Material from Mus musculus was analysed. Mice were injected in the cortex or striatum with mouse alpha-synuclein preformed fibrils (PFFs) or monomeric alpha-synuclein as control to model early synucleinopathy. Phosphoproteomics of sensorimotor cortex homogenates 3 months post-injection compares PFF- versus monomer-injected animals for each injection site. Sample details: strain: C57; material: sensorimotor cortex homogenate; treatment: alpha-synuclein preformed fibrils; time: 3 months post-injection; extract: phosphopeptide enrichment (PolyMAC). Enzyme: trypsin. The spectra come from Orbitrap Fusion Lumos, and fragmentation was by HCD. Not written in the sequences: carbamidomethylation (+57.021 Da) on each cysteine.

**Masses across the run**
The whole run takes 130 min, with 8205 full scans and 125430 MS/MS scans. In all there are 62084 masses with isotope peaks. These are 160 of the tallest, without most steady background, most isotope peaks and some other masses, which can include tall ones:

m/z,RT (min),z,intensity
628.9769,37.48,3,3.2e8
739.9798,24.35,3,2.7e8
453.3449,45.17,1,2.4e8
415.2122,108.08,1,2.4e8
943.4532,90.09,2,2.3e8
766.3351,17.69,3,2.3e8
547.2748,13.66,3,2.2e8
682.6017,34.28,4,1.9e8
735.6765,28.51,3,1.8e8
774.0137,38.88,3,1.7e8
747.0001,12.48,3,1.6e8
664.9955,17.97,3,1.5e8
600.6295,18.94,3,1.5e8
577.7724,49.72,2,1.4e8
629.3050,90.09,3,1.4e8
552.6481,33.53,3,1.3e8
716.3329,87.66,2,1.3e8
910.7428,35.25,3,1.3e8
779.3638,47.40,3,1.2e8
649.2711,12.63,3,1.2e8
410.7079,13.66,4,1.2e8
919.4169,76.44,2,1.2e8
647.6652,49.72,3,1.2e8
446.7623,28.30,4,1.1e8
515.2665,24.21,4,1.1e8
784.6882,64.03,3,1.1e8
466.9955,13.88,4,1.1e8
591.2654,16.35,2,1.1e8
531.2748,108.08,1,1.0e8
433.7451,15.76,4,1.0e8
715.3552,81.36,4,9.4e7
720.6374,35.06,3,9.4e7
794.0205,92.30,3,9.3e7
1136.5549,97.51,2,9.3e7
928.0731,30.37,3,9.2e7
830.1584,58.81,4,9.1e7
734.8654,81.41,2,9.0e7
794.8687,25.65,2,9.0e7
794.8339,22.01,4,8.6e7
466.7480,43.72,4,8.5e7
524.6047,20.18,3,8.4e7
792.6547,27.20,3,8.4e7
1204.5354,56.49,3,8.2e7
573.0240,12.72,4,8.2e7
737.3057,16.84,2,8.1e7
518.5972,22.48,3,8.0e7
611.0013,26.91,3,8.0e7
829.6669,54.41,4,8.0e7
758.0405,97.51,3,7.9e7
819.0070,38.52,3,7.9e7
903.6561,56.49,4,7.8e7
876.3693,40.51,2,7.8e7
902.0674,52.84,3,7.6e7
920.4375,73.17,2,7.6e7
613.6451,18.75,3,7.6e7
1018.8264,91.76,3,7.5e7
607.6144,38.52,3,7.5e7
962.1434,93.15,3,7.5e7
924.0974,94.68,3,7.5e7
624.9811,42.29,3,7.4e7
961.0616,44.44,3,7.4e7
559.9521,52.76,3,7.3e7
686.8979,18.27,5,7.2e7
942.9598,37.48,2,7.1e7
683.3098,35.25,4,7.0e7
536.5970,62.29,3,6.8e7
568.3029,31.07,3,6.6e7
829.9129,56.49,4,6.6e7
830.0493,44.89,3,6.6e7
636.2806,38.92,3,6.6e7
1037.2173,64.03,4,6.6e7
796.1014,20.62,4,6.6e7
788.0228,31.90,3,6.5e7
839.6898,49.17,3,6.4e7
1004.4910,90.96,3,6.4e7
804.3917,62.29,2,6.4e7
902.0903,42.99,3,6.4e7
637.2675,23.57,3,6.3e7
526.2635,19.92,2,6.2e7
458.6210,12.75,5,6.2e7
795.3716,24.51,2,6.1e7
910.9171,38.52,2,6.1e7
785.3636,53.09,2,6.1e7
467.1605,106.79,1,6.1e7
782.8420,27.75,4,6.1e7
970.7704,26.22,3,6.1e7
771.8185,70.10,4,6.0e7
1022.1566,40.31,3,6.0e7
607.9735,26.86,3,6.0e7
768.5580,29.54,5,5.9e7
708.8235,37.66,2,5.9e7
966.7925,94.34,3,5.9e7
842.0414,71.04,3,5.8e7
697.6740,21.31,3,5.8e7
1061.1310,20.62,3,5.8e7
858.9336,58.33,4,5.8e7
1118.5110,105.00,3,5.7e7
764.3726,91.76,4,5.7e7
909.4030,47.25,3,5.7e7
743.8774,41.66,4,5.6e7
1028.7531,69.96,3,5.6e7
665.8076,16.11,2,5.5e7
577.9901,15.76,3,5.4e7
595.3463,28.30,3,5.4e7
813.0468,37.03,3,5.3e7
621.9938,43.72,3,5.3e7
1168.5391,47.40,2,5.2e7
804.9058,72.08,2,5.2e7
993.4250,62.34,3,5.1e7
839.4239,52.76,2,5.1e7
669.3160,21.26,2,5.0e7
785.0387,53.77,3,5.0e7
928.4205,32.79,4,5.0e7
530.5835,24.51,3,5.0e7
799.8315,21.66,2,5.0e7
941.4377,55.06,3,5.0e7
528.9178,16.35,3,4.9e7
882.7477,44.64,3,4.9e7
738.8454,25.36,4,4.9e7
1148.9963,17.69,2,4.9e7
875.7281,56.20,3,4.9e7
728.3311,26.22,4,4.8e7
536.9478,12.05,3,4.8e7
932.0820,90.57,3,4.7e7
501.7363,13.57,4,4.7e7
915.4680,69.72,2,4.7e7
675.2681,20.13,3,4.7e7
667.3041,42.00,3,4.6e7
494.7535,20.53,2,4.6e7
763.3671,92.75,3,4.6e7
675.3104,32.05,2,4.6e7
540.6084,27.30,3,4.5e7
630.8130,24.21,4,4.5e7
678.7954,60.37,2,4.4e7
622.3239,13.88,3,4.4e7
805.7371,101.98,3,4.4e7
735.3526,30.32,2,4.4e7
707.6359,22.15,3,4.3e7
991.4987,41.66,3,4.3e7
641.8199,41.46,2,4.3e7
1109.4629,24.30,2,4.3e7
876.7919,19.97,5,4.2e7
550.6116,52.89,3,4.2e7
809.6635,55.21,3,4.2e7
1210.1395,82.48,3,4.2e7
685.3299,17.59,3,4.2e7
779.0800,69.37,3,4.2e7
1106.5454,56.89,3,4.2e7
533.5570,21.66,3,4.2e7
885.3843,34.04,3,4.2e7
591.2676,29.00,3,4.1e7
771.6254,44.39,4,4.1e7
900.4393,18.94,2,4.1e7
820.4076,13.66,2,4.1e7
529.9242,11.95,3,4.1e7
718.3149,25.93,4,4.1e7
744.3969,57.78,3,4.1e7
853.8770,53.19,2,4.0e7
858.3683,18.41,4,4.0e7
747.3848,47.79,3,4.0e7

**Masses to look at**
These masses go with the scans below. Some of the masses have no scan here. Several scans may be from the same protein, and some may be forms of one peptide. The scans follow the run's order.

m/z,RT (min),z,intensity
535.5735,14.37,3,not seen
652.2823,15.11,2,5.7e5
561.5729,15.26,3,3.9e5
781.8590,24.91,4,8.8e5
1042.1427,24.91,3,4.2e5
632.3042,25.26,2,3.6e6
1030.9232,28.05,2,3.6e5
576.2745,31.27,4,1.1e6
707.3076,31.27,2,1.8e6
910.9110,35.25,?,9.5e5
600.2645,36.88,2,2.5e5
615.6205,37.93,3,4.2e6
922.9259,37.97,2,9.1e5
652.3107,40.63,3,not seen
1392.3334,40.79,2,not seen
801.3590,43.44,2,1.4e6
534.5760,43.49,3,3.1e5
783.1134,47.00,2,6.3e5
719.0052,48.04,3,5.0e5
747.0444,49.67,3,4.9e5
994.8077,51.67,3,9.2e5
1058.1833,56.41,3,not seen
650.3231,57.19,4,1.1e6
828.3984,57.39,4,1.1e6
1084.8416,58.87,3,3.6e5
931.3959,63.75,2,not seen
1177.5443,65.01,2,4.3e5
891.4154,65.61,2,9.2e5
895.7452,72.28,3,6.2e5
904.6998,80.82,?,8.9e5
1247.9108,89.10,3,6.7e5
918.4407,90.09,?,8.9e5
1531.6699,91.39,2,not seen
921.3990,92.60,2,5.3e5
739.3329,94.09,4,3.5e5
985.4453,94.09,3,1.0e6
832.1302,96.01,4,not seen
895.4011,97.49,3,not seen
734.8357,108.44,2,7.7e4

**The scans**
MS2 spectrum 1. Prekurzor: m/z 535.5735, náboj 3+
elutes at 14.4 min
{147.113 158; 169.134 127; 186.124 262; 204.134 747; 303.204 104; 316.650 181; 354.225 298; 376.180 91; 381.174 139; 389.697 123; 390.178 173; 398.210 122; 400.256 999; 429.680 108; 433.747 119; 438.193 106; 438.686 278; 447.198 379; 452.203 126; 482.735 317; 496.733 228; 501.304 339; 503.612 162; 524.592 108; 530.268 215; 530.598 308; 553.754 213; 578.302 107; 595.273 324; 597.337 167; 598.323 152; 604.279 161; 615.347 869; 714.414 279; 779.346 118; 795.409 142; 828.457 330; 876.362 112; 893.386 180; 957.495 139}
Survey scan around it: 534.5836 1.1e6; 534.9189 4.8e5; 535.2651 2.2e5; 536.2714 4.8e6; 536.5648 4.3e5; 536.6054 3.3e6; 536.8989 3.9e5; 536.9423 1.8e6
ID: no confident match

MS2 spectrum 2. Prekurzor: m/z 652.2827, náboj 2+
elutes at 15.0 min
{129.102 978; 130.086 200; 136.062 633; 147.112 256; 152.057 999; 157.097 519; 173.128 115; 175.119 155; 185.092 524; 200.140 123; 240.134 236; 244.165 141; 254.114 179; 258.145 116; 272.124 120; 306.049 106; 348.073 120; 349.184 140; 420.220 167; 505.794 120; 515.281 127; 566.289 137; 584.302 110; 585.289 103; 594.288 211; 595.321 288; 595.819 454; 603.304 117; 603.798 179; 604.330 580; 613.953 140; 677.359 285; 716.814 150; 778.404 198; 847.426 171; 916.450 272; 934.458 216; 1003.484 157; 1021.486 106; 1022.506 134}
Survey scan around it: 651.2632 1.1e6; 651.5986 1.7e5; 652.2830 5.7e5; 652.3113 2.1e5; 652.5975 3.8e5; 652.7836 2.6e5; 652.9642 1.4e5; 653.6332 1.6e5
ID: SPSSS[Phospho]TGSIASSR (probable); or SPSS[Phospho]STGSIASSR (unlikely)
From: Disintegrin and metalloproteinase domain-containing protein 22 (Adam22, Q9R1V6)
Fragment annotation for the leading candidate: 175.119 y1+ | 349.184 y3+ | 420.220 y4+ | 677.359 y7+ | 778.404 y8+ | 185.092 b2+ | 272.124 b3+ | 603.304 y6-NH3+ | 847.426 y9-H3PO4+ | 934.458 y10-H3PO4+ | 1021.486 y11-H3PO4+ | 254.114 b3-H2O+ | 157.097 a2+ | 240.134 int(GSI-H2O) | 258.145 int(GSI)

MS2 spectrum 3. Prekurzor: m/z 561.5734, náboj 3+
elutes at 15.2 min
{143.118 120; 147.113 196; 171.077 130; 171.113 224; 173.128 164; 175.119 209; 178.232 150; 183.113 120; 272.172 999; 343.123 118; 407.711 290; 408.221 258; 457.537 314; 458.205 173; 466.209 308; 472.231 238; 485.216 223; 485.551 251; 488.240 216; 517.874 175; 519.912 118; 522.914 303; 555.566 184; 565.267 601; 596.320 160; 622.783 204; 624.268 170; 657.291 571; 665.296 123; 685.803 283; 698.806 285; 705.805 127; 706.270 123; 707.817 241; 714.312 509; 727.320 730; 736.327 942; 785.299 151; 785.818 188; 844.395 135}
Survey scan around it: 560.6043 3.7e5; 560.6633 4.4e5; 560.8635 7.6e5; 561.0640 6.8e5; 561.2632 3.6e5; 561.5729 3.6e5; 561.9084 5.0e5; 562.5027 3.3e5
ID: LGTS[Phospho]DGEEERQEPR (confident)
From: tRNA methyltransferase 10 homolog A (Trmt10a, Q8C1Z8)
Fragment annotation: 175.119 y1+ | 272.172 y2+ | 407.711 y6++ | 472.231 y7++ | 565.267 y9++ | 622.783 y10++ | 785.299 y13++ | 171.113 b2+ | 706.270 b12++ | 707.817 y12-H3PO4++ | 736.327 y13-H3PO4++ | 657.291 b12-H3PO4++ | 705.805 b13-H3PO4++ | 143.118 a2+ | 555.566 prec-H2O+++

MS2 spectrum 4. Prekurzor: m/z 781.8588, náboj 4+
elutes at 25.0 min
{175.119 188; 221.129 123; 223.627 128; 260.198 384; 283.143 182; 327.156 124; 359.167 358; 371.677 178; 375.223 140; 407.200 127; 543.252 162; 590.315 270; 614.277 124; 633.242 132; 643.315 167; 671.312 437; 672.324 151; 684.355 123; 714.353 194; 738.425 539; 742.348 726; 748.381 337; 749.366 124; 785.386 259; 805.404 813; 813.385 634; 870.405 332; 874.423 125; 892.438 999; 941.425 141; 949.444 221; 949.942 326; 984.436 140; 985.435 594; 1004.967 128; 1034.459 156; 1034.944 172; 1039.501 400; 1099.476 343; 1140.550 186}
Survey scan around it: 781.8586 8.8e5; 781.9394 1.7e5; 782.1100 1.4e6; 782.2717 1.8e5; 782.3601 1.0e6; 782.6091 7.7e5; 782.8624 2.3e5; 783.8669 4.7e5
ID: DSRPSQAAGDNQGDEAKEQTFSGGTSQDIK (confident)
From: Thyroid hormone receptor-associated protein 3 (Thrap3, Q569Z6)
Fragment annotation: 260.198 y2+ | 375.223 y3+ | 590.315 y5+ | 748.381 y7+ | 805.404 y8+ | 892.438 y9+ | 1039.501 y10+ | 1140.550 y11+ | 949.444 y18++ | 359.167 b3+ | 543.252 b5+ | 671.312 b6+ | 742.348 b7+ | 371.677 b7++ | 813.385 b8+ | 407.200 b8++ | 870.405 b9+ | 985.435 b10+ | 1099.476 b11+ | 614.277 b12++ | 874.423 y9-H2O+ | 1004.967 y19-NH3++ | 327.156 b6-H2O++ | 1034.459 b20-H2O++ | 1034.944 b20-NH3++ | 643.315 a6+ | 714.353 a7+ | 785.386 a8+ | 949.942 y18++ iso1

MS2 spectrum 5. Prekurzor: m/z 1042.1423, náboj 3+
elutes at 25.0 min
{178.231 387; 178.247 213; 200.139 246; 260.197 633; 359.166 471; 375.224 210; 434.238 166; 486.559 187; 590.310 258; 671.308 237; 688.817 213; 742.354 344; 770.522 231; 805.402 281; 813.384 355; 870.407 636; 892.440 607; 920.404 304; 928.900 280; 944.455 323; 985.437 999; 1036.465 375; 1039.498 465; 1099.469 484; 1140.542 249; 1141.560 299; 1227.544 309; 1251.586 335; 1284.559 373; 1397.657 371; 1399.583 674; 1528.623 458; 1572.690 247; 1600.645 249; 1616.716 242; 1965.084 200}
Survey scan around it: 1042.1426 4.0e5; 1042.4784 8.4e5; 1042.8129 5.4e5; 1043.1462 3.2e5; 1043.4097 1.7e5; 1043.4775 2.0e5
Same neutral mass as scan 4, in a different charge state and at about the same time. Recurring here: scan 4's b11+, y2+, y3+, y5+, y8+, y9+, y10+ and y11+.
ID: DSRPSQAAGDNQGDEAKEQTFSGGTSQDIK (confident)
From: Thyroid hormone receptor-associated protein 3 (Thrap3, Q569Z6)
Fragment annotation: 260.197 y2+ | 375.224 y3+ | 590.310 y5+ | 805.402 y8+ | 892.440 y9+ | 1039.498 y10+ | 1140.542 y11+ | 1397.657 y13+ | 359.166 b3+ | 671.308 b6+ | 742.354 b7+ | 813.384 b8+ | 870.407 b9+ | 985.437 b10+ | 1099.469 b11+ | 1227.544 b12+ | 1284.559 b13+ | 1399.583 b14+ | 1528.623 b15+ | 928.900 b18++ | 1251.586 y12-NH3+ | 920.404 b18-NH3++ | 1036.465 prec-NH3+++ | 200.139 int(AK)

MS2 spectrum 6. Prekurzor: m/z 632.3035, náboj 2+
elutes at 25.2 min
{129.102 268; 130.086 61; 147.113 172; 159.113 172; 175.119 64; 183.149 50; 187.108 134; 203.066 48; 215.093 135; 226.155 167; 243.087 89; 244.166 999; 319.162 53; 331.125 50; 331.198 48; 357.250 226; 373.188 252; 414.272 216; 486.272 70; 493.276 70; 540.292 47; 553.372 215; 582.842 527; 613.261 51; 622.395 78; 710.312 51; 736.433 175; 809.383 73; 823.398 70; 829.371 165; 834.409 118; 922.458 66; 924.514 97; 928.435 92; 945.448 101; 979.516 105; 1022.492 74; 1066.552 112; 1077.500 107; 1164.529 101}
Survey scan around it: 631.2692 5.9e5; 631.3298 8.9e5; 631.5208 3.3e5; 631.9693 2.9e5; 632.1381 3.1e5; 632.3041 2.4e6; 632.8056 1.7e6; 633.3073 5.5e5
ID: VSDQNS[Phospho]PVLPK (confident)
From: Ubiquitin carboxyl-terminal hydrolase 24 (Usp24, B1AY13)
Fragment annotation: 147.113 y1+ | 244.166 y2+ | 357.250 y3+ | 553.372 y5+ | 834.409 y7+ | 1077.500 y9+ | 1164.529 y10+ | 187.108 b2+ | 129.102 y1-H2O+ | 130.086 y1-NH3+ | 226.155 y2-H2O+ | 622.395 y6-H3PO4+ | 736.433 y7-H3PO4+ | 945.448 y8-NH3+ | 979.516 y9-H3PO4+ | 1066.552 y10-H3PO4+ | 613.261 b6-H3PO4+ | 710.312 b7-H3PO4+ | 809.383 b8-H3PO4+ | 922.458 b9-H3PO4+ | 159.113 a2+ | 203.066 int(SD) | 331.125 int(SDQ)

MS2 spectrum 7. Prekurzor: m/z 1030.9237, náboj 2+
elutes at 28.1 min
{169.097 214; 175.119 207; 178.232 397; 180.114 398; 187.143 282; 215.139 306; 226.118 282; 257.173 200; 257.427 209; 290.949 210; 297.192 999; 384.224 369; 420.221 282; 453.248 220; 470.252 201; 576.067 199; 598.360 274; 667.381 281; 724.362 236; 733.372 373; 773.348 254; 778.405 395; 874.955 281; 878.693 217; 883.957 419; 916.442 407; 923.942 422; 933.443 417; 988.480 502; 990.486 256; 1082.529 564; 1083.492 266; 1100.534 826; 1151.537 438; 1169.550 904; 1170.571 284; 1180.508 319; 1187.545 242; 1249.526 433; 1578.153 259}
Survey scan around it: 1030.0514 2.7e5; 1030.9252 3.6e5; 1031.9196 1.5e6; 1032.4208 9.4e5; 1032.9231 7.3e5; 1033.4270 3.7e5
ID: TLSPAKS[Phospho]PS[Phospho]SS[Phospho]TGSIASSR (possible); or TLSPAKS[Phospho]PSS[Phospho]S[Phospho]TGSIASSR (unlikely); or TLSPAKS[Phospho]PS[Phospho]S[Phospho]STGSIASSR (unlikely)
From: Disintegrin and metalloproteinase domain-containing protein 22 (Adam22, Q9R1V6), if the peptide is right
Fragment annotation for the leading candidate: 175.119 y1+ | 420.221 y4+ | 778.405 y8+ | 215.139 b2+ | 598.360 b6+ | 667.381 b7-H3PO4+ | 187.143 a2+

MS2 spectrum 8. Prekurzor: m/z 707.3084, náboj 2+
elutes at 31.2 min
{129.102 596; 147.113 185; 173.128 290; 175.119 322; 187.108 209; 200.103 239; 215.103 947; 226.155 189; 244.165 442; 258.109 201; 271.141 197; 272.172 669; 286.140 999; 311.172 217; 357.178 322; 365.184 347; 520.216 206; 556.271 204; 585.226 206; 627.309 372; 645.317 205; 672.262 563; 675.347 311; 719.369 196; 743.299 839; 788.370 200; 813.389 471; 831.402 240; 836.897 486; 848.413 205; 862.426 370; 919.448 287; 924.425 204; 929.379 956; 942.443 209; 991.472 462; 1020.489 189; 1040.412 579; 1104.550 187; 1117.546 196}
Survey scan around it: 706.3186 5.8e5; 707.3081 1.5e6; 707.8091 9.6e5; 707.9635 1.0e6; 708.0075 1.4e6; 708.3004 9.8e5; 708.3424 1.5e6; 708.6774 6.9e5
ID: VDAAQWASSSS[Phospho]PK (probable); or VDAAQWASSS[Phospho]SPK (unlikely); or VDAAQWASS[Phospho]SSPK (unlikely)
From: Isoform 2 of Interactor protein for cytohesin exchange factors 1 (Ipcef1, Q5DU31-2)
Fragment annotation for the leading candidate: 147.113 y1+ | 244.165 y2+ | 585.226 y5+ | 672.262 y6+ | 743.299 y7+ | 929.379 y8+ | 215.103 b2+ | 286.140 b3+ | 357.178 b4+ | 129.102 y1-H2O+ | 226.155 y2-H2O+ | 645.317 y7-H3PO4+ | 831.402 y8-H3PO4+ | 1040.412 y9-NH3+ | 520.216 y9-H2O++ | 187.108 a2+ | 200.103 int(AQ) | 258.109 int(DAA) | 271.141 int(AAQ)

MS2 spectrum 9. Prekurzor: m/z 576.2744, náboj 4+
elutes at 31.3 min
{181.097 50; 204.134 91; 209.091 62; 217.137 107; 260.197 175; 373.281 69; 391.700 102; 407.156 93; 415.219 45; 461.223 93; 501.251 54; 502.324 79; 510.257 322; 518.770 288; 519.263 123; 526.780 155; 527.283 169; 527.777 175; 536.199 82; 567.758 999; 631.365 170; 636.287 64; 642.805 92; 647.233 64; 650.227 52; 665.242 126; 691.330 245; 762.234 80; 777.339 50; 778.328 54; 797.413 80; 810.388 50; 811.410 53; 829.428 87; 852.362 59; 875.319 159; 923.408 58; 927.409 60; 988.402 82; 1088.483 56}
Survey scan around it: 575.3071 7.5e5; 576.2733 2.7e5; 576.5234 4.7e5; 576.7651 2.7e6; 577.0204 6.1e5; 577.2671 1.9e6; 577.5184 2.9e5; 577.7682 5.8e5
ID: MIQRGT[Phospho]QKS[Phospho]IIIHTSEDGK (unlikely); or MIQRGT[Phospho]QKSIIIHTS[Phospho]EDGK (unlikely); or MIQRGTQKS[Phospho]IIIHTS[Phospho]EDGK (unlikely); or MIQRGT[Phospho]QKSIIIHT[Phospho]SEDGK (unlikely)
From: Cannabinoid receptor 1 (Cnr1, P47746), if the peptide is right
Fragment annotation for the leading candidate: 204.134 y2+ | 636.287 y6+ | 797.413 b7-H3PO4+ | 217.137 a2+

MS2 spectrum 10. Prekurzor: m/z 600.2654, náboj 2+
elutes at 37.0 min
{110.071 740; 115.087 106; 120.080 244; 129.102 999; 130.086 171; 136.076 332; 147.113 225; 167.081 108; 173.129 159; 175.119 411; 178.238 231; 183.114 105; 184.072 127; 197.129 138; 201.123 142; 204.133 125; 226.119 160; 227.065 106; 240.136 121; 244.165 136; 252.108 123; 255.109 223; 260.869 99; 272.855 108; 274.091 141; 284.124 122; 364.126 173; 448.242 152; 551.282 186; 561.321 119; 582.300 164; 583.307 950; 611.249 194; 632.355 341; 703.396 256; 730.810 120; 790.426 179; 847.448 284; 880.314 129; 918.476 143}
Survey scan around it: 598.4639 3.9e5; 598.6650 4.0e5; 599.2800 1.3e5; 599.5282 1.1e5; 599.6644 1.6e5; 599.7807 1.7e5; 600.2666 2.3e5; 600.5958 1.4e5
ID: GS[Phospho]GAGSAALCLR (confident)
From: XK-related protein 4 (Xkr4, Q5GH67)
Fragment annotation: 175.119 y1+ | 448.242 y3+ | 561.321 y4+ | 632.355 y5+ | 703.396 y6+ | 790.426 y7+ | 847.448 y8+ | 918.476 y9+ | 184.072 b3-H3PO4+ | 255.109 b4-H3PO4+ | 551.282 prec-H3PO4++

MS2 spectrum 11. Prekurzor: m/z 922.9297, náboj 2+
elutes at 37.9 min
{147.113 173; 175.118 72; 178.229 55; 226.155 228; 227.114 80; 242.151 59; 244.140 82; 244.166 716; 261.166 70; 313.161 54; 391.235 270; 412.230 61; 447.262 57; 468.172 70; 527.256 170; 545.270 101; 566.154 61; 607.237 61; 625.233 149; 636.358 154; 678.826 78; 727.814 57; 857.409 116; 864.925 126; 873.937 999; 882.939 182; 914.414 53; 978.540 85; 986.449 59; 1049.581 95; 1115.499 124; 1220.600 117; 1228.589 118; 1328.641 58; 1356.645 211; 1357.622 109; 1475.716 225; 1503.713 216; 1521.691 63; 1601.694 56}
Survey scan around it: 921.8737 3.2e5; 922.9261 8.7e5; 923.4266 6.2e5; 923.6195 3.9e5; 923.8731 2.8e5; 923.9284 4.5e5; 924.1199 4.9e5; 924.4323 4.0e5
ID: SRS[Phospho]VDKSDEELQFPK (probable); or S[Phospho]RSVDKSDEELQFPK (unlikely)
From: Spire type actin nucleation factor 1 (Spire1, A0A5H1ZRL1)
Fragment annotation for the leading candidate: 147.113 y1+ | 244.166 y2+ | 391.235 y3+ | 1220.600 y10+ | 244.140 b2+ | 625.233 b5+ | 607.237 b10++ | 727.814 b12++ | 1601.694 b13+ | 226.155 y2-H2O+ | 227.114 b2-NH3+ | 313.161 b3-H3PO4+ | 412.230 b4-H3PO4+ | 527.256 b5-H3PO4+ | 857.409 b8-H3PO4+ | 986.449 b9-H3PO4+ | 1115.499 b10-H3PO4+ | 1228.589 b11-H3PO4+ | 1356.645 b12-H3PO4+ | 678.826 b12-H3PO4++ | 1503.713 b13-H3PO4+ | 873.937 prec-H3PO4++ | 914.414 prec-NH3++ | 242.151 int(LQ)

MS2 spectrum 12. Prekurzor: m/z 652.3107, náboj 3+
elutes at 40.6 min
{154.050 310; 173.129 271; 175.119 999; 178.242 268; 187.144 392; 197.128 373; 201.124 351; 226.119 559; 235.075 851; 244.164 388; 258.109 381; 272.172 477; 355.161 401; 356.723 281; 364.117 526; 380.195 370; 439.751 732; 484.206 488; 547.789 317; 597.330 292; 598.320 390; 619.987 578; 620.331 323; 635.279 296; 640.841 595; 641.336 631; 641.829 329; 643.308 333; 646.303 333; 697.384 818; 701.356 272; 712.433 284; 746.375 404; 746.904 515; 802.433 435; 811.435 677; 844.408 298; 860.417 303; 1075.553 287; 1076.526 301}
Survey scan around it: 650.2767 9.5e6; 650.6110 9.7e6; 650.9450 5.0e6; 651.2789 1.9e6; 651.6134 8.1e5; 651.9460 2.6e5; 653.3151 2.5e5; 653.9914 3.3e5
ID: SM[Oxidation]EVLSVTDGGS[Phospho]PVPARR at M+1 (probable)
From: Serine/threonine-protein kinase BRSK2 (Brsk2, Q69Z98)
Fragment annotation: 175.119 y1+ | 646.303 y12++ | 746.375 y14++ | 860.417 y16++ | 235.075 b2+ | 364.117 b3+ | 844.408 y7-H2O+ | 439.751 y9-H3PO4++ | 547.789 y11-H3PO4++ | 597.330 y12-H3PO4++ | 640.841 y13-H3PO4++ | 697.384 y14-H3PO4++ | 746.904 y15-H3PO4++ | 811.435 y16-H3PO4++ | 173.129 int(LS-CO) | 197.128 int(PV) | 201.124 int(LS)

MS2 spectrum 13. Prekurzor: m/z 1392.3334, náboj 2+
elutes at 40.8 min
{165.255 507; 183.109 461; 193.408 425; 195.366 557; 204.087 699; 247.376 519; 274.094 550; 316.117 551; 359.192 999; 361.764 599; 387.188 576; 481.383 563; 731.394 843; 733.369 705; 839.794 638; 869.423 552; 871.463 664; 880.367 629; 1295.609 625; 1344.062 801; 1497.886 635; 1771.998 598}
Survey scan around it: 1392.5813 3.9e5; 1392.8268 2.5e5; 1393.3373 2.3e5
ID: not identified

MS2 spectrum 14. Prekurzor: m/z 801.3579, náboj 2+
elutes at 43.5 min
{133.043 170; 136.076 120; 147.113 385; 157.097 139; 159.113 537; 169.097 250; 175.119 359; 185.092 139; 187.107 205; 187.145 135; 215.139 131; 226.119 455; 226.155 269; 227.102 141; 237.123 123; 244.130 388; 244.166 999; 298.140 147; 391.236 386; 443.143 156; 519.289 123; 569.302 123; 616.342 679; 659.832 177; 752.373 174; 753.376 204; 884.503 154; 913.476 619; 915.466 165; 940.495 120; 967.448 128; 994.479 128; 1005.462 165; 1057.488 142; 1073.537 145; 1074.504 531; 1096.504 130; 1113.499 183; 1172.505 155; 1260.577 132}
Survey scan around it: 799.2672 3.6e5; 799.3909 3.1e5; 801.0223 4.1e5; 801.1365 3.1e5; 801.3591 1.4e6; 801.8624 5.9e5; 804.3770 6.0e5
Against scan 11, the neutral mass is about 243.14 Da lighter. Recurring here: scan 11's y1+, y2+ and y3+.
ID: SVDKS[Phospho]DEELQFPK (confident)
From: Spire type actin nucleation factor 1 (Spire1, A0A5H1ZRL1)
Fragment annotation: 147.113 y1+ | 244.166 y2+ | 391.236 y3+ | 519.289 y4+ | 1172.505 y9+ | 187.107 b2+ | 226.155 y2-H2O+ | 1074.504 y9-H3PO4+ | 169.097 b2-H2O+ | 1113.499 b10-H3PO4+ | 1260.577 b11-H3PO4+ | 159.113 a2+ | 752.373 prec-H3PO4++ | 244.130 int(DK)

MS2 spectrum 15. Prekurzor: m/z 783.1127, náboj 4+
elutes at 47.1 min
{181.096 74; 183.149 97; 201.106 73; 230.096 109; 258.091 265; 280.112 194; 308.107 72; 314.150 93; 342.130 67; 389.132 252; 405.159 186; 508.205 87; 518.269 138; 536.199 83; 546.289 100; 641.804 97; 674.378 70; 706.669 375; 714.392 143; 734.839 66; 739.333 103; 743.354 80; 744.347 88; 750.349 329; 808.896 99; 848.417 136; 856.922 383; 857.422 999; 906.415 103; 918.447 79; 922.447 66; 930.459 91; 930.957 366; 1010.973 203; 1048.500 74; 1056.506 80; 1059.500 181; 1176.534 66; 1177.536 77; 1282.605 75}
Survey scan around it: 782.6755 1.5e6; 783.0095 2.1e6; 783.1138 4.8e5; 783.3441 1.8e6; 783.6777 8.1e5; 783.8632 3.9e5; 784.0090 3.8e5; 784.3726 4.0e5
ID: QSEQPVKPVGPVMDDAAPEDSAS[Phospho]PVSQQR (possible); or QSEQPVKPVGPVMDDAAPEDS[Phospho]ASPVSQQR (unlikely)
From: TP53-binding protein 1 (Tp53bp1, P70399), if the peptide is right
Fragment annotation for the leading candidate: 518.269 y4+ | 714.392 y6+ | 1056.506 y10-H3PO4+ | 1282.605 y12-H3PO4+ | 641.804 y12-H3PO4++

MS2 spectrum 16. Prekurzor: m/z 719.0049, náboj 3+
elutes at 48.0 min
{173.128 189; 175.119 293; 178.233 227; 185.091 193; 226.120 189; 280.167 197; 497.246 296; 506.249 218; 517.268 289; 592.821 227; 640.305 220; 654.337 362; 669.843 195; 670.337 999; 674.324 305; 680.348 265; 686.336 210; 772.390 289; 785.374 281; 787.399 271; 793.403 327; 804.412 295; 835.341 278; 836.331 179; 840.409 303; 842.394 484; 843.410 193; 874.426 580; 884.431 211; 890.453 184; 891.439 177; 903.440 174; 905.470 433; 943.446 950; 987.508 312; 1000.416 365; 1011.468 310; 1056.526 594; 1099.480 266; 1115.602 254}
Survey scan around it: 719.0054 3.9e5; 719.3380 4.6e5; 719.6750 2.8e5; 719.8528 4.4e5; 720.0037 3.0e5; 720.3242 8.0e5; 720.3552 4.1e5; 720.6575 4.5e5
ID: KS[Phospho]TTNPGSFVLTGMHNGQAK (possible); or KSTT[Phospho]NPGSFVLTGMHNGQAK (unlikely); or KST[Phospho]TNPGSFVLTGMHNGQAK (unlikely)
From: SHC-transforming protein 3 (Shc3, Q61120)
Fragment annotation for the leading candidate: 517.268 y5+ | 654.337 y6+ | 785.374 y7+ | 842.394 y8+ | 943.446 y9+ | 1056.526 y10+ | 772.390 y15++ | 1000.416 b9+ | 1099.480 b10+ | 835.341 b8-H2O+ | 836.331 b8-NH3+

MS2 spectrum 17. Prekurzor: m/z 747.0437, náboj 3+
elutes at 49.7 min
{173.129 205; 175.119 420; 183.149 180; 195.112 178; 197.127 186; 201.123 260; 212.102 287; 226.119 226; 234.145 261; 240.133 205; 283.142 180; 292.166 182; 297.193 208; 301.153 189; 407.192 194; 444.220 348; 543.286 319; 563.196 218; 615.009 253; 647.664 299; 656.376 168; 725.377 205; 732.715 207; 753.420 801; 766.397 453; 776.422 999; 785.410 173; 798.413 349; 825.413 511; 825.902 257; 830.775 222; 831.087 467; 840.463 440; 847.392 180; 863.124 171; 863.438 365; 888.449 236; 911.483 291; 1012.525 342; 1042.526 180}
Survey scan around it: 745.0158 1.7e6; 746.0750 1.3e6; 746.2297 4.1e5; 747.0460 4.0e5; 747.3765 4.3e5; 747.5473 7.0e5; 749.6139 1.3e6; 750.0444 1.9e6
ID: LGS[Phospho]TTVGSKSEVTASPLVGPDR at M+1 (unlikely); or LGSTTVGSKS[Phospho]EVTASPLVGPDR at M+1 (unlikely); or LGSTT[Phospho]VGSKSEVTASPLVGPDR at M+1 (unlikely); or LGSTTVGS[Phospho]KSEVTASPLVGPDR at M+1 (unlikely)
From: Serine/threonine-protein kinase MARK1 (Mark1, Q8VHJ5), if the peptide is right
Fragment annotation for the leading candidate: 175.119 y1+ | 444.220 y4+ | 543.286 y5+ | 656.376 y6+ | 753.420 y7+ | 840.463 y8+ | 911.483 y9+ | 1012.525 y10+ | 240.133 b3-H3PO4+

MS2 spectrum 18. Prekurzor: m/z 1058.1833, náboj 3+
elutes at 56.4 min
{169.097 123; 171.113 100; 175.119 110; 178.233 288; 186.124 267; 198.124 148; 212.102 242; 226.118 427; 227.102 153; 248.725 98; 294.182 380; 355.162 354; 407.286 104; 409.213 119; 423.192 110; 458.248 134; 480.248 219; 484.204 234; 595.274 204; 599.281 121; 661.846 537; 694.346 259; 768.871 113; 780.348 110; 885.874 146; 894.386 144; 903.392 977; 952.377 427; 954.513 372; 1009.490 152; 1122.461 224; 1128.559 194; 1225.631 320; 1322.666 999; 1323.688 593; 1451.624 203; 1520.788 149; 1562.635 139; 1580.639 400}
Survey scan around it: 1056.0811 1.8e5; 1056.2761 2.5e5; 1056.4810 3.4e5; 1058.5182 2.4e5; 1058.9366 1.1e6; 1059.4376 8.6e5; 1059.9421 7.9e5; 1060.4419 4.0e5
ID: GTPVHT[Phospho]PKESPAGTPNPTPPSSPSVGGVPWR at M+1 (unlikely); or GT[Phospho]PVHTPKESPAGTPNPTPPSSPSVGGVPWR at M+1 (unlikely); or GTPVHTPKES[Phospho]PAGTPNPTPPSSPSVGGVPWR at M+1 (unlikely); or GTPVHTPKESPAGT[Phospho]PNPTPPSSPSVGGVPWR at M+1 (unlikely)
From: Serine/threonine-protein kinase BRSK2 (Brsk2, Q69Z98), if the peptide is right
Fragment annotation for the leading candidate: 175.119 y1+ | 458.248 y3+ | 954.513 y9+ | 1128.559 y11+ | 1225.631 y12+ | 1322.666 y13+ | 661.846 y13++ | 1520.788 y15+ | 226.118 int(PAG) | 480.248 int(PTPPS)

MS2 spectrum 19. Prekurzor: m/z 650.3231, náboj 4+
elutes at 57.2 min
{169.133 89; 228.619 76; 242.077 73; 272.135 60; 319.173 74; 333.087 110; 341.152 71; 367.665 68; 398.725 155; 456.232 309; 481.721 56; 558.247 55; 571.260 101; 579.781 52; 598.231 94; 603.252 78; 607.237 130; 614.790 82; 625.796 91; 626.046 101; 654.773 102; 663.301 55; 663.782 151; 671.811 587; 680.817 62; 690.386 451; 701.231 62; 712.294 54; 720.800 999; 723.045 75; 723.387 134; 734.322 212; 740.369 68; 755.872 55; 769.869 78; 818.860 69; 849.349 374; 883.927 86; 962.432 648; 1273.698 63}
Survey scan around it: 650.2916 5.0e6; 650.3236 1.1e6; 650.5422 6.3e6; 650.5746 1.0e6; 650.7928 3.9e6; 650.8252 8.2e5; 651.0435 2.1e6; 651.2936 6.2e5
ID: DGCVPVFQVRPTAPPT[Phospho]PSSRPPR (unlikely); or DGCVPVFQVRPT[Phospho]APPTPSSRPPR (unlikely)
From: XK-related protein 4 (Xkr4, Q5GH67), if the peptide is right
Fragment annotation for the leading candidate: 398.725 y7++ | 723.045 y19+++ | 333.087 b3+ | 579.781 b10++

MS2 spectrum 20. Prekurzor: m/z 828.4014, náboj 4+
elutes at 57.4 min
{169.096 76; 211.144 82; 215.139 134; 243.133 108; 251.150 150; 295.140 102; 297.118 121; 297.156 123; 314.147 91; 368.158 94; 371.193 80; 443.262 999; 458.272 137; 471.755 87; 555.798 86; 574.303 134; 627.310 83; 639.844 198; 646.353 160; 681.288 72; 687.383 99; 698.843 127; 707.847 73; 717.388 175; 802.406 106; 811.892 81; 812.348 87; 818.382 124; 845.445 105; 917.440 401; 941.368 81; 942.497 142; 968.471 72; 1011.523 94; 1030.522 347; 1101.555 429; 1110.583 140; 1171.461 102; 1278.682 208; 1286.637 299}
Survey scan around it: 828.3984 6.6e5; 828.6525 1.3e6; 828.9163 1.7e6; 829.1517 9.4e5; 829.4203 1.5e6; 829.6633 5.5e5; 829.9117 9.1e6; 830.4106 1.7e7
ID: LHDDEAMETEKPLLPSQPAVS[Phospho]PQASTPVSR (probable)
From: TP53-binding protein 1 (Tp53bp1, P70399)
Fragment annotation: 458.272 y4+ | 646.353 y6+ | 717.388 y7+ | 845.445 y8+ | 942.497 y9+ | 471.755 y9++ | 251.150 b2+ | 681.288 b6+ | 941.368 b8+ | 1171.461 b10+ | 811.892 b14++ | 1101.555 b20++ | 1011.523 y10-H3PO4+ | 1110.583 y11-H3PO4+ | 555.798 y11-H3PO4++ | 1278.682 y13-H3PO4+ | 639.844 y13-H3PO4++ | 297.156 int(QPA)
Probable second peptide in the scan: LEQGQAIDDLMPAQK (2+, m/z 828.92): 243.133 b2+ | 371.193 b3+ | 443.262 y4+ | 574.303 y5+ | 627.310 b6+ | 687.383 y6+ | 917.440 y8+ | 1030.522 y9+ | 1286.637 y12+

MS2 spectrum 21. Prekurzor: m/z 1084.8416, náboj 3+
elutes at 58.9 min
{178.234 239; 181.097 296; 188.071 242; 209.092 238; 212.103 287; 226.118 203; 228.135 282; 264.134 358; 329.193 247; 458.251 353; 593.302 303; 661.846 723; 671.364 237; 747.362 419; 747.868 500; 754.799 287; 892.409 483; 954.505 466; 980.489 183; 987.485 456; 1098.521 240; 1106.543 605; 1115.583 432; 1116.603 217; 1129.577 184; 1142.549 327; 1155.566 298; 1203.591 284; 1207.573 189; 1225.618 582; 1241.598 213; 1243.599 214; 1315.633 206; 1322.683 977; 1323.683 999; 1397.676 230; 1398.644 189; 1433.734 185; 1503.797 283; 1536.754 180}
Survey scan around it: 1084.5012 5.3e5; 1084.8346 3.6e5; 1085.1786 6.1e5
ID: GTPVHTPKES[Phospho]PAGT[Phospho]PNPTPPSSPSVGGVPWR at M+1 (unlikely); or GTPVHTPKES[Phospho]PAGTPNPT[Phospho]PPSSPSVGGVPWR at M+1 (unlikely); or GTPVHTPKESPAGT[Phospho]PNPT[Phospho]PPSSPSVGGVPWR at M+1 (unlikely)
From: Serine/threonine-protein kinase BRSK2 (Brsk2, Q69Z98), if the peptide is right
Fragment annotation for the leading candidate: 458.251 y3+ | 671.364 y6+ | 954.505 y9+ | 1225.618 y12+ | 1322.683 y13+ | 661.846 y13++ | 593.302 b6+ | 228.135 a3+ | 226.118 int(PAG) | 1323.683 y13+ iso1

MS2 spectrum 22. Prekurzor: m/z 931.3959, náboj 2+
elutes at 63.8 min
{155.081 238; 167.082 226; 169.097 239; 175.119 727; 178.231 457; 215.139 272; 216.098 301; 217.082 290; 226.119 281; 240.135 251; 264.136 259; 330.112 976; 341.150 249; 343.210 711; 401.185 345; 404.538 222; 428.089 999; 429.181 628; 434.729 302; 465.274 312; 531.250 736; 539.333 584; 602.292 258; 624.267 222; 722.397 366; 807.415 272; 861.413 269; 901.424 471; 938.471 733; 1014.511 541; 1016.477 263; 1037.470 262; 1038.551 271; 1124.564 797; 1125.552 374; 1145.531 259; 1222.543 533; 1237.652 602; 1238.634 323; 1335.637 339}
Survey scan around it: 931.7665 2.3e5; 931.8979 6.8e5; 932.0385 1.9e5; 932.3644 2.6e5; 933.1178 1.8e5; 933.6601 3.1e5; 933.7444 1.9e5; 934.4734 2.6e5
ID: S[Phospho]MEVLSVTDGGS[Phospho]PVPAR (confident)
From: Serine/threonine-protein kinase BRSK2 (Brsk2, Q69Z98)
Fragment annotation: 175.119 y1+ | 343.210 y3+ | 539.333 y5+ | 1222.543 y12+ | 1335.637 y13+ | 428.089 b3+ | 722.397 y8-H3PO4+ | 938.471 y10-H3PO4+ | 1124.564 y12-H3PO4+ | 1237.652 y13-H3PO4+ | 330.112 b3-H3PO4+ | 429.181 b4-H3PO4+ | 169.097 int(PA) | 217.082 int(TD)

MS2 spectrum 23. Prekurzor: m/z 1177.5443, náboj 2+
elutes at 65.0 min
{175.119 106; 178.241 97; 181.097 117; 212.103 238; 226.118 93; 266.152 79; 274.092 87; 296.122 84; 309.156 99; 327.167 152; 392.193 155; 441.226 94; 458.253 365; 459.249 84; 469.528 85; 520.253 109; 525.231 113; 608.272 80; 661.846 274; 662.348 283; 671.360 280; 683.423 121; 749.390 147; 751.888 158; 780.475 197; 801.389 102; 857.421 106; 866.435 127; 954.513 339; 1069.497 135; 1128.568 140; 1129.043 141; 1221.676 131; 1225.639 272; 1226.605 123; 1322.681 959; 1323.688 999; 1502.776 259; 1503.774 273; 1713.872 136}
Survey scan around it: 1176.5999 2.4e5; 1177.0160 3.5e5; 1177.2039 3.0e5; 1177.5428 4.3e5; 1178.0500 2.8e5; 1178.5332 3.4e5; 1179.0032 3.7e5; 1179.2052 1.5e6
ID: ESPAGTPNPT[Phospho]PPSSPSVGGVPWR (probable)
From: Serine/threonine-protein kinase BRSK2 (Brsk2, Q69Z98)
Fragment annotation: 175.119 y1+ | 458.253 y3+ | 671.360 y6+ | 954.513 y9+ | 1128.568 y11+ | 1225.639 y12+ | 1322.681 y13+ | 661.846 y13++ | 1069.497 y21++ | 441.226 y3-NH3+ | 1502.776 y15-H3PO4+ | 751.888 y15-H3PO4++ | 1713.872 y17-H3PO4+ | 296.122 b3-H2O+ | 525.231 b6-H2O+ | 212.103 int(PN) | 226.118 int(PAG) | 309.156 int(PNP) | 327.167 int(PAGT) | 662.348 y13++ iso1 | 1323.688 y13+ iso1 | 1503.774 y15-H3PO4+ iso1

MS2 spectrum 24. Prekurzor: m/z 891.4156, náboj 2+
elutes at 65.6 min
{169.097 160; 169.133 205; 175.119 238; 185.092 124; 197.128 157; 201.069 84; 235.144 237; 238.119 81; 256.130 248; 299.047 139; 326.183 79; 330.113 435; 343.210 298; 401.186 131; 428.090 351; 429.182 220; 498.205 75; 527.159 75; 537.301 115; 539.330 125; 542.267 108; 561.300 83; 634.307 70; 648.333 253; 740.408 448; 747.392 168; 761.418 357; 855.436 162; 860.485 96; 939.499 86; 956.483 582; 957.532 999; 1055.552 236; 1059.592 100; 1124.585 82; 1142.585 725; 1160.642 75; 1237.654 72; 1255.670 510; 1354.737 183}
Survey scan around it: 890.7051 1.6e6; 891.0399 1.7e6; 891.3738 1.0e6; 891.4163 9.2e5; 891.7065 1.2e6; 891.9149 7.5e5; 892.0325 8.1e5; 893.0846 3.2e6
Compared with scan 22, this peptide measures about 79.96 Da lighter. Shared peaks include that scan's b3+, y1+, y3+ and y5+. Moved by the same mass: scan 22's y12+ to 1142.585, y13+ to 1255.670.
ID: S[Phospho]MEVLSVTDGGSPVPAR (confident)
From: Serine/threonine-protein kinase BRSK2 (Brsk2, Q69Z98)
Fragment annotation: 175.119 y1+ | 343.210 y3+ | 539.330 y5+ | 740.408 y8+ | 855.436 y9+ | 956.483 y10+ | 1055.552 y11+ | 1142.585 y12+ | 1255.670 y13+ | 1354.737 y14+ | 299.047 b2+ | 428.090 b3+ | 527.159 b4+ | 326.183 y3-NH3+ | 1237.654 y13-H2O+ | 201.069 b2-H3PO4+ | 330.113 b3-H3PO4+ | 429.182 b4-H3PO4+ | 542.267 b5-H3PO4+ | 169.097 int(PA) | 169.133 int(PV-CO) | 185.092 int(SP) | 197.128 int(PV)

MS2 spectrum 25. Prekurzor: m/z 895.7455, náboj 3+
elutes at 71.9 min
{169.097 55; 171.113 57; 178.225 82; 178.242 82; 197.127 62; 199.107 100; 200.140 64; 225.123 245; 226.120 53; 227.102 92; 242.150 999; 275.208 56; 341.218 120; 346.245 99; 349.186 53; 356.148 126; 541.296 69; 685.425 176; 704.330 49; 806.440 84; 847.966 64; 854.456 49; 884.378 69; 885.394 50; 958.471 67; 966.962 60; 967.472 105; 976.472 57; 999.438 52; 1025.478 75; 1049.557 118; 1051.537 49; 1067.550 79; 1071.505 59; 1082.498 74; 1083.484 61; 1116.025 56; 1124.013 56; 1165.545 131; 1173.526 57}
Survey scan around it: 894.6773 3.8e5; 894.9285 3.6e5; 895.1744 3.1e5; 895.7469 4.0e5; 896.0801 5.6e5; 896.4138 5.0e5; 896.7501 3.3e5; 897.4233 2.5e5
ID: LQVPTPEEMSNLT[Phospho]PESS[Phospho]PELAKK (unlikely); or LQVPT[Phospho]PEEMSNLTPESS[Phospho]PELAKK (unlikely); or LQVPTPEEMS[Phospho]NLTPESS[Phospho]PELAKK (unlikely); or LQVPTPEEMSNLT[Phospho]PES[Phospho]SPELAKK (unlikely)
From: Serine/threonine-protein kinase BRSK2 (Brsk2, Q69Z98), if the peptide is right
Fragment annotation for the leading candidate: 275.208 y2+ | 346.245 y3+ | 685.425 y6+ | 1165.545 y10+ | 242.150 b2+ | 341.218 b3+ | 1124.013 y20-H3PO4++ | 225.123 b2-NH3+ | 171.113 int(PT-CO) | 197.127 int(VP) | 199.107 int(PT) | 200.140 int(AK) | 227.102 int(PE) | 356.148 int(PEE)

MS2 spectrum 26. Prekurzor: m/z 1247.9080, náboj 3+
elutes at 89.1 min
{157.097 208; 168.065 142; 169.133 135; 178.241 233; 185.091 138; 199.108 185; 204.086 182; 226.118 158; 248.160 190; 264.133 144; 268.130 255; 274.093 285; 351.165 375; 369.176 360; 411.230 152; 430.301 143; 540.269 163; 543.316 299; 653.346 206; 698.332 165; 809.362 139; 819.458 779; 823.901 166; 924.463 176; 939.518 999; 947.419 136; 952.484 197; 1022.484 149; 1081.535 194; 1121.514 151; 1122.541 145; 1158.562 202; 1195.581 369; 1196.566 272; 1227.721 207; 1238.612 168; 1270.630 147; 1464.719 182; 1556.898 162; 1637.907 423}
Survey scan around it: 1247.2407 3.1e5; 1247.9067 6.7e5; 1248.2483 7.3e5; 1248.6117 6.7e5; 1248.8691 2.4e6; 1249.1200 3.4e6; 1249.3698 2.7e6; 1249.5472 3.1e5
ID: SPTTPVDPERQWNLTS[Phospho]PSEETLNEGEILEYTK at M+1 (possible); or SPTTPVDPERQWN[Deamidated]LT[Phospho]SPSEETLNEGEILEYTK (unlikely); or SPTTPVDPERQWNLTSPS[Phospho]EETLNEGEILEYTK at M+1 (unlikely); or SPTTPVDPERQWNLT[Phospho]SPSEETLN[Deamidated]EGEILEYTK (unlikely)
From: Calmodulin-regulated spectrin-associated protein 2 (Camsap2, Q8C1B1), if the peptide is right
Fragment annotation for the leading candidate: 248.160 y2+ | 411.230 y3+ | 540.269 y4+ | 653.346 y5+ | 952.484 y8+ | 1081.535 y9+ | 1195.581 y10+ | 185.091 b2+ | 698.332 b7+ | 268.130 b3-H2O+ | 369.176 b4-H2O+ | 157.097 a2+

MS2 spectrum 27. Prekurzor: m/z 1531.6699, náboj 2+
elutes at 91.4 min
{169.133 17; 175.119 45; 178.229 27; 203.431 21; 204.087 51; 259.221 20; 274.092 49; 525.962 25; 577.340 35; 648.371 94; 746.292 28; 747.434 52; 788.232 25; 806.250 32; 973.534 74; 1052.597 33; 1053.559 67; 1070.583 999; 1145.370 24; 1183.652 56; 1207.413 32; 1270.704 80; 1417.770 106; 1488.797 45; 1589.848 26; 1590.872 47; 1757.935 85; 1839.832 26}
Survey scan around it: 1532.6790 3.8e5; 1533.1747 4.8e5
ID: FGQS[Phospho]PSCACDDPATAFSLPPEVATSTLR (likely); or FGQSPS[Phospho]CACDDPATAFSLPPEVATSTLR (unlikely)
From: XK-related protein 4 (Xkr4, Q5GH67)
Fragment annotation for the leading candidate: 175.119 y1+ | 577.340 y5+ | 648.371 y6+ | 747.434 y7+ | 973.534 y9+ | 1070.583 y10+ | 1183.652 y11+ | 1270.704 y12+ | 1417.770 y13+ | 1488.797 y14+ | 1589.848 y15+ | 1757.935 y17+ | 1053.559 y10-NH3+ | 746.292 b7-H3PO4+ | 1207.413 b11-H3PO4+

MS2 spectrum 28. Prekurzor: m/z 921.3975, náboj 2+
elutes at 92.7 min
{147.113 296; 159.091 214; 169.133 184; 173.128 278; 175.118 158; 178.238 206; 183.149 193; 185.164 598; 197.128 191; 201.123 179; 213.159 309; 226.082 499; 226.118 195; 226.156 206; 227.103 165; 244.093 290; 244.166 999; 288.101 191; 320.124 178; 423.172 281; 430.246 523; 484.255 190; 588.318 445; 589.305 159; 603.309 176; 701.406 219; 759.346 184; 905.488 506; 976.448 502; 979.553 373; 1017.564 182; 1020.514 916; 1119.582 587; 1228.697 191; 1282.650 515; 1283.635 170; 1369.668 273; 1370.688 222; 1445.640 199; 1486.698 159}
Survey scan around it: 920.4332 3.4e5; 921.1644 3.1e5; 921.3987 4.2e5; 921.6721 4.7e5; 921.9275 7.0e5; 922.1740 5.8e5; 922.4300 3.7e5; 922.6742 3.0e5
ID: SSS[Phospho]MSYVDGFIGTWPK (unlikely); or SS[Phospho]SMSYVDGFIGTWPK (unlikely); or S[Phospho]SSMSYVDGFIGTWPK (unlikely)
From: Calmodulin-regulated spectrin-associated protein 2 (Camsap2, Q8C1B1)
Fragment annotation for the leading candidate: 147.113 y1+ | 244.166 y2+ | 430.246 y3+ | 588.318 y5+ | 701.406 y6+ | 905.488 y8+ | 1020.514 y9+ | 1119.582 y10+ | 1282.650 y11+ | 1369.668 y12+ | 226.156 y2-H2O+ | 244.093 b3-H3PO4+ | 320.124 int(DGF) | 159.091 immonium W

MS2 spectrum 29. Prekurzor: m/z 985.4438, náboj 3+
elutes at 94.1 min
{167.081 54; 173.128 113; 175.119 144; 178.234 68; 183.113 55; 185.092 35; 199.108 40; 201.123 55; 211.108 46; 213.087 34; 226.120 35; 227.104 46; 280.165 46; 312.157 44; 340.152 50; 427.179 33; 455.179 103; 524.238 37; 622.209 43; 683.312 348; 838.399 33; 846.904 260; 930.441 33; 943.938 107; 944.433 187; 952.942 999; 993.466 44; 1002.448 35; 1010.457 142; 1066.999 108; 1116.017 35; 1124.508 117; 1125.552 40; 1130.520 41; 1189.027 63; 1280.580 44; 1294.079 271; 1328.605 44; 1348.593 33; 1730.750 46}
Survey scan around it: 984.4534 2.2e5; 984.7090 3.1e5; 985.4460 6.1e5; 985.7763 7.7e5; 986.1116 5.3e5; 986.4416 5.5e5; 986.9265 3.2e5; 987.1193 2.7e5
ID: SLPS[Phospho]LEDIDPDVLDSMHSLGCFRDR (probable)
From: Serine/threonine-protein kinase BRSK2 (Brsk2, Q69Z98)
Fragment annotation: 175.119 y1+ | 683.312 y11++ | 846.904 y14++ | 952.942 y16++ | 1010.457 y17++ | 1066.999 y18++ | 1124.508 y19++ | 1189.027 y20++ | 201.123 b2+ | 993.466 y8-NH3+ | 1130.520 y9-NH3+ | 1348.593 y11-NH3+ | 838.399 y14-NH3++ | 943.938 y16-H2O++ | 944.433 y16-NH3++ | 1328.605 y23-H3PO4++ | 183.113 b2-H2O+ | 280.165 b3-H2O+ | 173.128 a2+ | 185.092 int(DP-CO) | 213.087 int(DP) | 312.157 int(PDV) | 622.209 int(PS[Phospho]LED)

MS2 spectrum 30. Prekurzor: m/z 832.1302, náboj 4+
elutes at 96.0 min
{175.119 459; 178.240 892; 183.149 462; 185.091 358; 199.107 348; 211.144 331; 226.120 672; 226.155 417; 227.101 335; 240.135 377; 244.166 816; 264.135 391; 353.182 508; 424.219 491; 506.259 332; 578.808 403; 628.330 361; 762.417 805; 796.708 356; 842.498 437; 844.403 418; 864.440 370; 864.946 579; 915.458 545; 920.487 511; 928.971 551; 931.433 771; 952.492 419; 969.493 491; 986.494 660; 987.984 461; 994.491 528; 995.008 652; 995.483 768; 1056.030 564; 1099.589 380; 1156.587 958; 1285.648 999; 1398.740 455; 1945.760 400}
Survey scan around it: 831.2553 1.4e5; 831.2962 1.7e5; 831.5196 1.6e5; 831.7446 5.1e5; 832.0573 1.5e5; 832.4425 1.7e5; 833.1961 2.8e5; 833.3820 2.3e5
ID: ASQEPFS[Phospho]PAEDVMETDLLEGLAANQDRPSK (possible); or AS[Phospho]QEPFSPAEDVMETDLLEGLAANQDRPSK (unlikely)
From: TP53-binding protein 1 (Tp53bp1, P70399)
Fragment annotation for the leading candidate: 915.458 y8+ | 986.494 y9+ | 1099.589 y10+ | 1156.587 y11+ | 578.808 y11++ | 1285.648 y12+ | 1398.740 y13+ | 864.440 y16++ | 928.971 y17++ | 994.491 y18++ | 969.493 y9-NH3+ | 864.946 y16++ iso1

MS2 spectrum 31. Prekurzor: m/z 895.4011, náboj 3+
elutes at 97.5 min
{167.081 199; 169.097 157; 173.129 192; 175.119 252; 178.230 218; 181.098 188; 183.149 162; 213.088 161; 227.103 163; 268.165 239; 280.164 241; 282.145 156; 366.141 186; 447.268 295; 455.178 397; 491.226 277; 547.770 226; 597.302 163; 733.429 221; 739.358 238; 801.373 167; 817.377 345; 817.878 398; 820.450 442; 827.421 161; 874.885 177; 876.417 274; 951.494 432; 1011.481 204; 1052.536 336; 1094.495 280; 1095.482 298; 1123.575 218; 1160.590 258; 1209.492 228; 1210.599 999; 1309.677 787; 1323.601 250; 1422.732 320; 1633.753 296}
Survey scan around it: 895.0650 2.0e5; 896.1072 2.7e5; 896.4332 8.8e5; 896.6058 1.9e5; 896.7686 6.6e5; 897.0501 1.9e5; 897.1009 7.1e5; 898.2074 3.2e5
ID: S[Phospho]LPSLEDIDPDVLDSMHSLGCFR at M+1 (likely); or SLPS[Phospho]LEDIDPDVLDSMHSLGCFR at M+1 (unlikely)
From: Serine/threonine-protein kinase BRSK2 (Brsk2, Q69Z98)
Fragment annotation for the leading candidate: 175.119 y1+ | 739.358 y6+ | 876.417 y7+ | 1094.495 y9+ | 1633.753 y14+ | 817.377 y14++ | 874.885 y15++ | 280.164 b3-H3PO4+ | 817.878 y14++ iso1

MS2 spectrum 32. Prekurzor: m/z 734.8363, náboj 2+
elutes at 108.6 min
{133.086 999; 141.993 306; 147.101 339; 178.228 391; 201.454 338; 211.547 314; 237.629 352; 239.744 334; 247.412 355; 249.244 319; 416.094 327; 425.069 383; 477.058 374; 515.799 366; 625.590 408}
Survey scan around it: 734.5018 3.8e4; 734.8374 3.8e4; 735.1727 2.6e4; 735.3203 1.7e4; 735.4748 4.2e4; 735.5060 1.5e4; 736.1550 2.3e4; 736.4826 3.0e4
ID: no reliable match

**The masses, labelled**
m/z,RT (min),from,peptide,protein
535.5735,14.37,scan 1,unknown,-
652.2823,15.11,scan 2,SPSSS[Phospho]TGSIASSR (site uncertain),Adam22
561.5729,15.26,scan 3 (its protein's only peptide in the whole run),LGTS[Phospho]DGEEERQEPR,Trmt10a (rests on one peptide)
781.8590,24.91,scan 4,DSRPSQAAGDNQGDEAKEQTFSGGTSQDIK,Thrap3
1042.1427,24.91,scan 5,DSRPSQAAGDNQGDEAKEQTFSGGTSQDIK,Thrap3
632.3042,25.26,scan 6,VSDQNS[Phospho]PVLPK,Usp24
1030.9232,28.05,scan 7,TLSPAKS[Phospho]PS[Phospho]SS[Phospho]TGSIASSR (only a guess),"Adam22, if the peptide is right"
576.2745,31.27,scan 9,MIQRGT[Phospho]QKS[Phospho]IIIHTSEDGK (only a guess),"Cnr1, if the peptide is right"
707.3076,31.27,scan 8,VDAAQWASSSS[Phospho]PK (site uncertain),Ipcef1
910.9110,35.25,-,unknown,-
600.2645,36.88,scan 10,GS[Phospho]GAGSAALCLR,Xkr4
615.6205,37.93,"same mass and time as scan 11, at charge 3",SRS[Phospho]VDKSDEELQFPK (site uncertain),Spire1
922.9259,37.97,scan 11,SRS[Phospho]VDKSDEELQFPK (site uncertain),Spire1
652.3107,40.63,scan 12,SM[Oxidation]EVLSVTDGGS[Phospho]PVPARR at M+1,Brsk2
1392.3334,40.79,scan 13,unknown,-
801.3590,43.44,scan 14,SVDKS[Phospho]DEELQFPK,Spire1
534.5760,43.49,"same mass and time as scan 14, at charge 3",SVDKS[Phospho]DEELQFPK,Spire1
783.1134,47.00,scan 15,QSEQPVKPVGPVMDDAAPEDSAS[Phospho]PVSQQR (only a guess),"Tp53bp1, if the peptide is right"
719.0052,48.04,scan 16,KS[Phospho]TTNPGSFVLTGMHNGQAK (site uncertain),Shc3
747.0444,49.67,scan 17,LGS[Phospho]TTVGSKSEVTASPLVGPDR at M+1 (only a guess),"Mark1, if the peptide is right"
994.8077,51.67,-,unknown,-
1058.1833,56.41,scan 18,GTPVHT[Phospho]PKESPAGTPNPTPPSSPSVGGVPWR at M+1 (only a guess),"Brsk2, if the peptide is right"
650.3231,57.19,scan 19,DGCVPVFQVRPTAPPT[Phospho]PSSRPPR (only a guess),"Xkr4, if the peptide is right"
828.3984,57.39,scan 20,LHDDEAMETEKPLLPSQPAVS[Phospho]PQASTPVSR,Tp53bp1
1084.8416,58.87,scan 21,GTPVHTPKES[Phospho]PAGT[Phospho]PNPTPPSSPSVGGVPWR at M+1 (only a guess),"Brsk2, if the peptide is right"
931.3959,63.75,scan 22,S[Phospho]MEVLSVTDGGS[Phospho]PVPAR,Brsk2
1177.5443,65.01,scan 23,ESPAGTPNPT[Phospho]PPSSPSVGGVPWR,Brsk2
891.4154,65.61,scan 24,S[Phospho]MEVLSVTDGGSPVPAR,Brsk2
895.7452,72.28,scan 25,LQVPTPEEMSNLT[Phospho]PESS[Phospho]PELAKK (only a guess),"Brsk2, if the peptide is right"
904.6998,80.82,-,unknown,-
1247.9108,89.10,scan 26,SPTTPVDPERQWNLTS[Phospho]PSEETLNEGEILEYTK at M+1 (only a guess),"Camsap2, if the peptide is right"
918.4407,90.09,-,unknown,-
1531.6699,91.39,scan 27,FGQS[Phospho]PSCACDDPATAFSLPPEVATSTLR (site uncertain),Xkr4
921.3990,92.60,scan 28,SSS[Phospho]MSYVDGFIGTWPK (site uncertain),Camsap2
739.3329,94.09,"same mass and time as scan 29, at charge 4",SLPS[Phospho]LEDIDPDVLDSMHSLGCFRDR,Brsk2
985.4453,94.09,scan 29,SLPS[Phospho]LEDIDPDVLDSMHSLGCFRDR,Brsk2
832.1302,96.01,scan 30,ASQEPFS[Phospho]PAEDVMETDLLEGLAANQDRPSK (site uncertain),Tp53bp1
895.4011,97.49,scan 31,S[Phospho]LPSLEDIDPDVLDSMHSLGCFR at M+1 (site uncertain),Brsk2
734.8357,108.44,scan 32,unknown,-

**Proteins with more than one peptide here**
- Scans 10 and 27: 2 peptides of XK-related protein 4 (Xkr4, Q5GH67). These scans cover residues 86-97 and 517-544 of its 647 residues. Scan 19 may belong here too.
- Scans 11 and 14: 2 peptides of Spire type actin nucleation factor 1 (Spire1, A0A5H1ZRL1). These scans cover residues 663-677 of its 743 residues.
- Scans 12, 22, 23, 24, 29 and 31: 5 peptides of Serine/threonine-protein kinase BRSK2 (Brsk2, Q69Z98). These scans cover residues 292-316, 383-400 and 455-477 of its 735 residues. Scans 18, 21 and 25 may belong here too.
- Scans 20 and 30: 2 peptides of TP53-binding protein 1 (Tp53bp1, P70399). These scans cover residues 409-438 and 1109-1138 of its 1969 residues. Scan 15 may belong here too.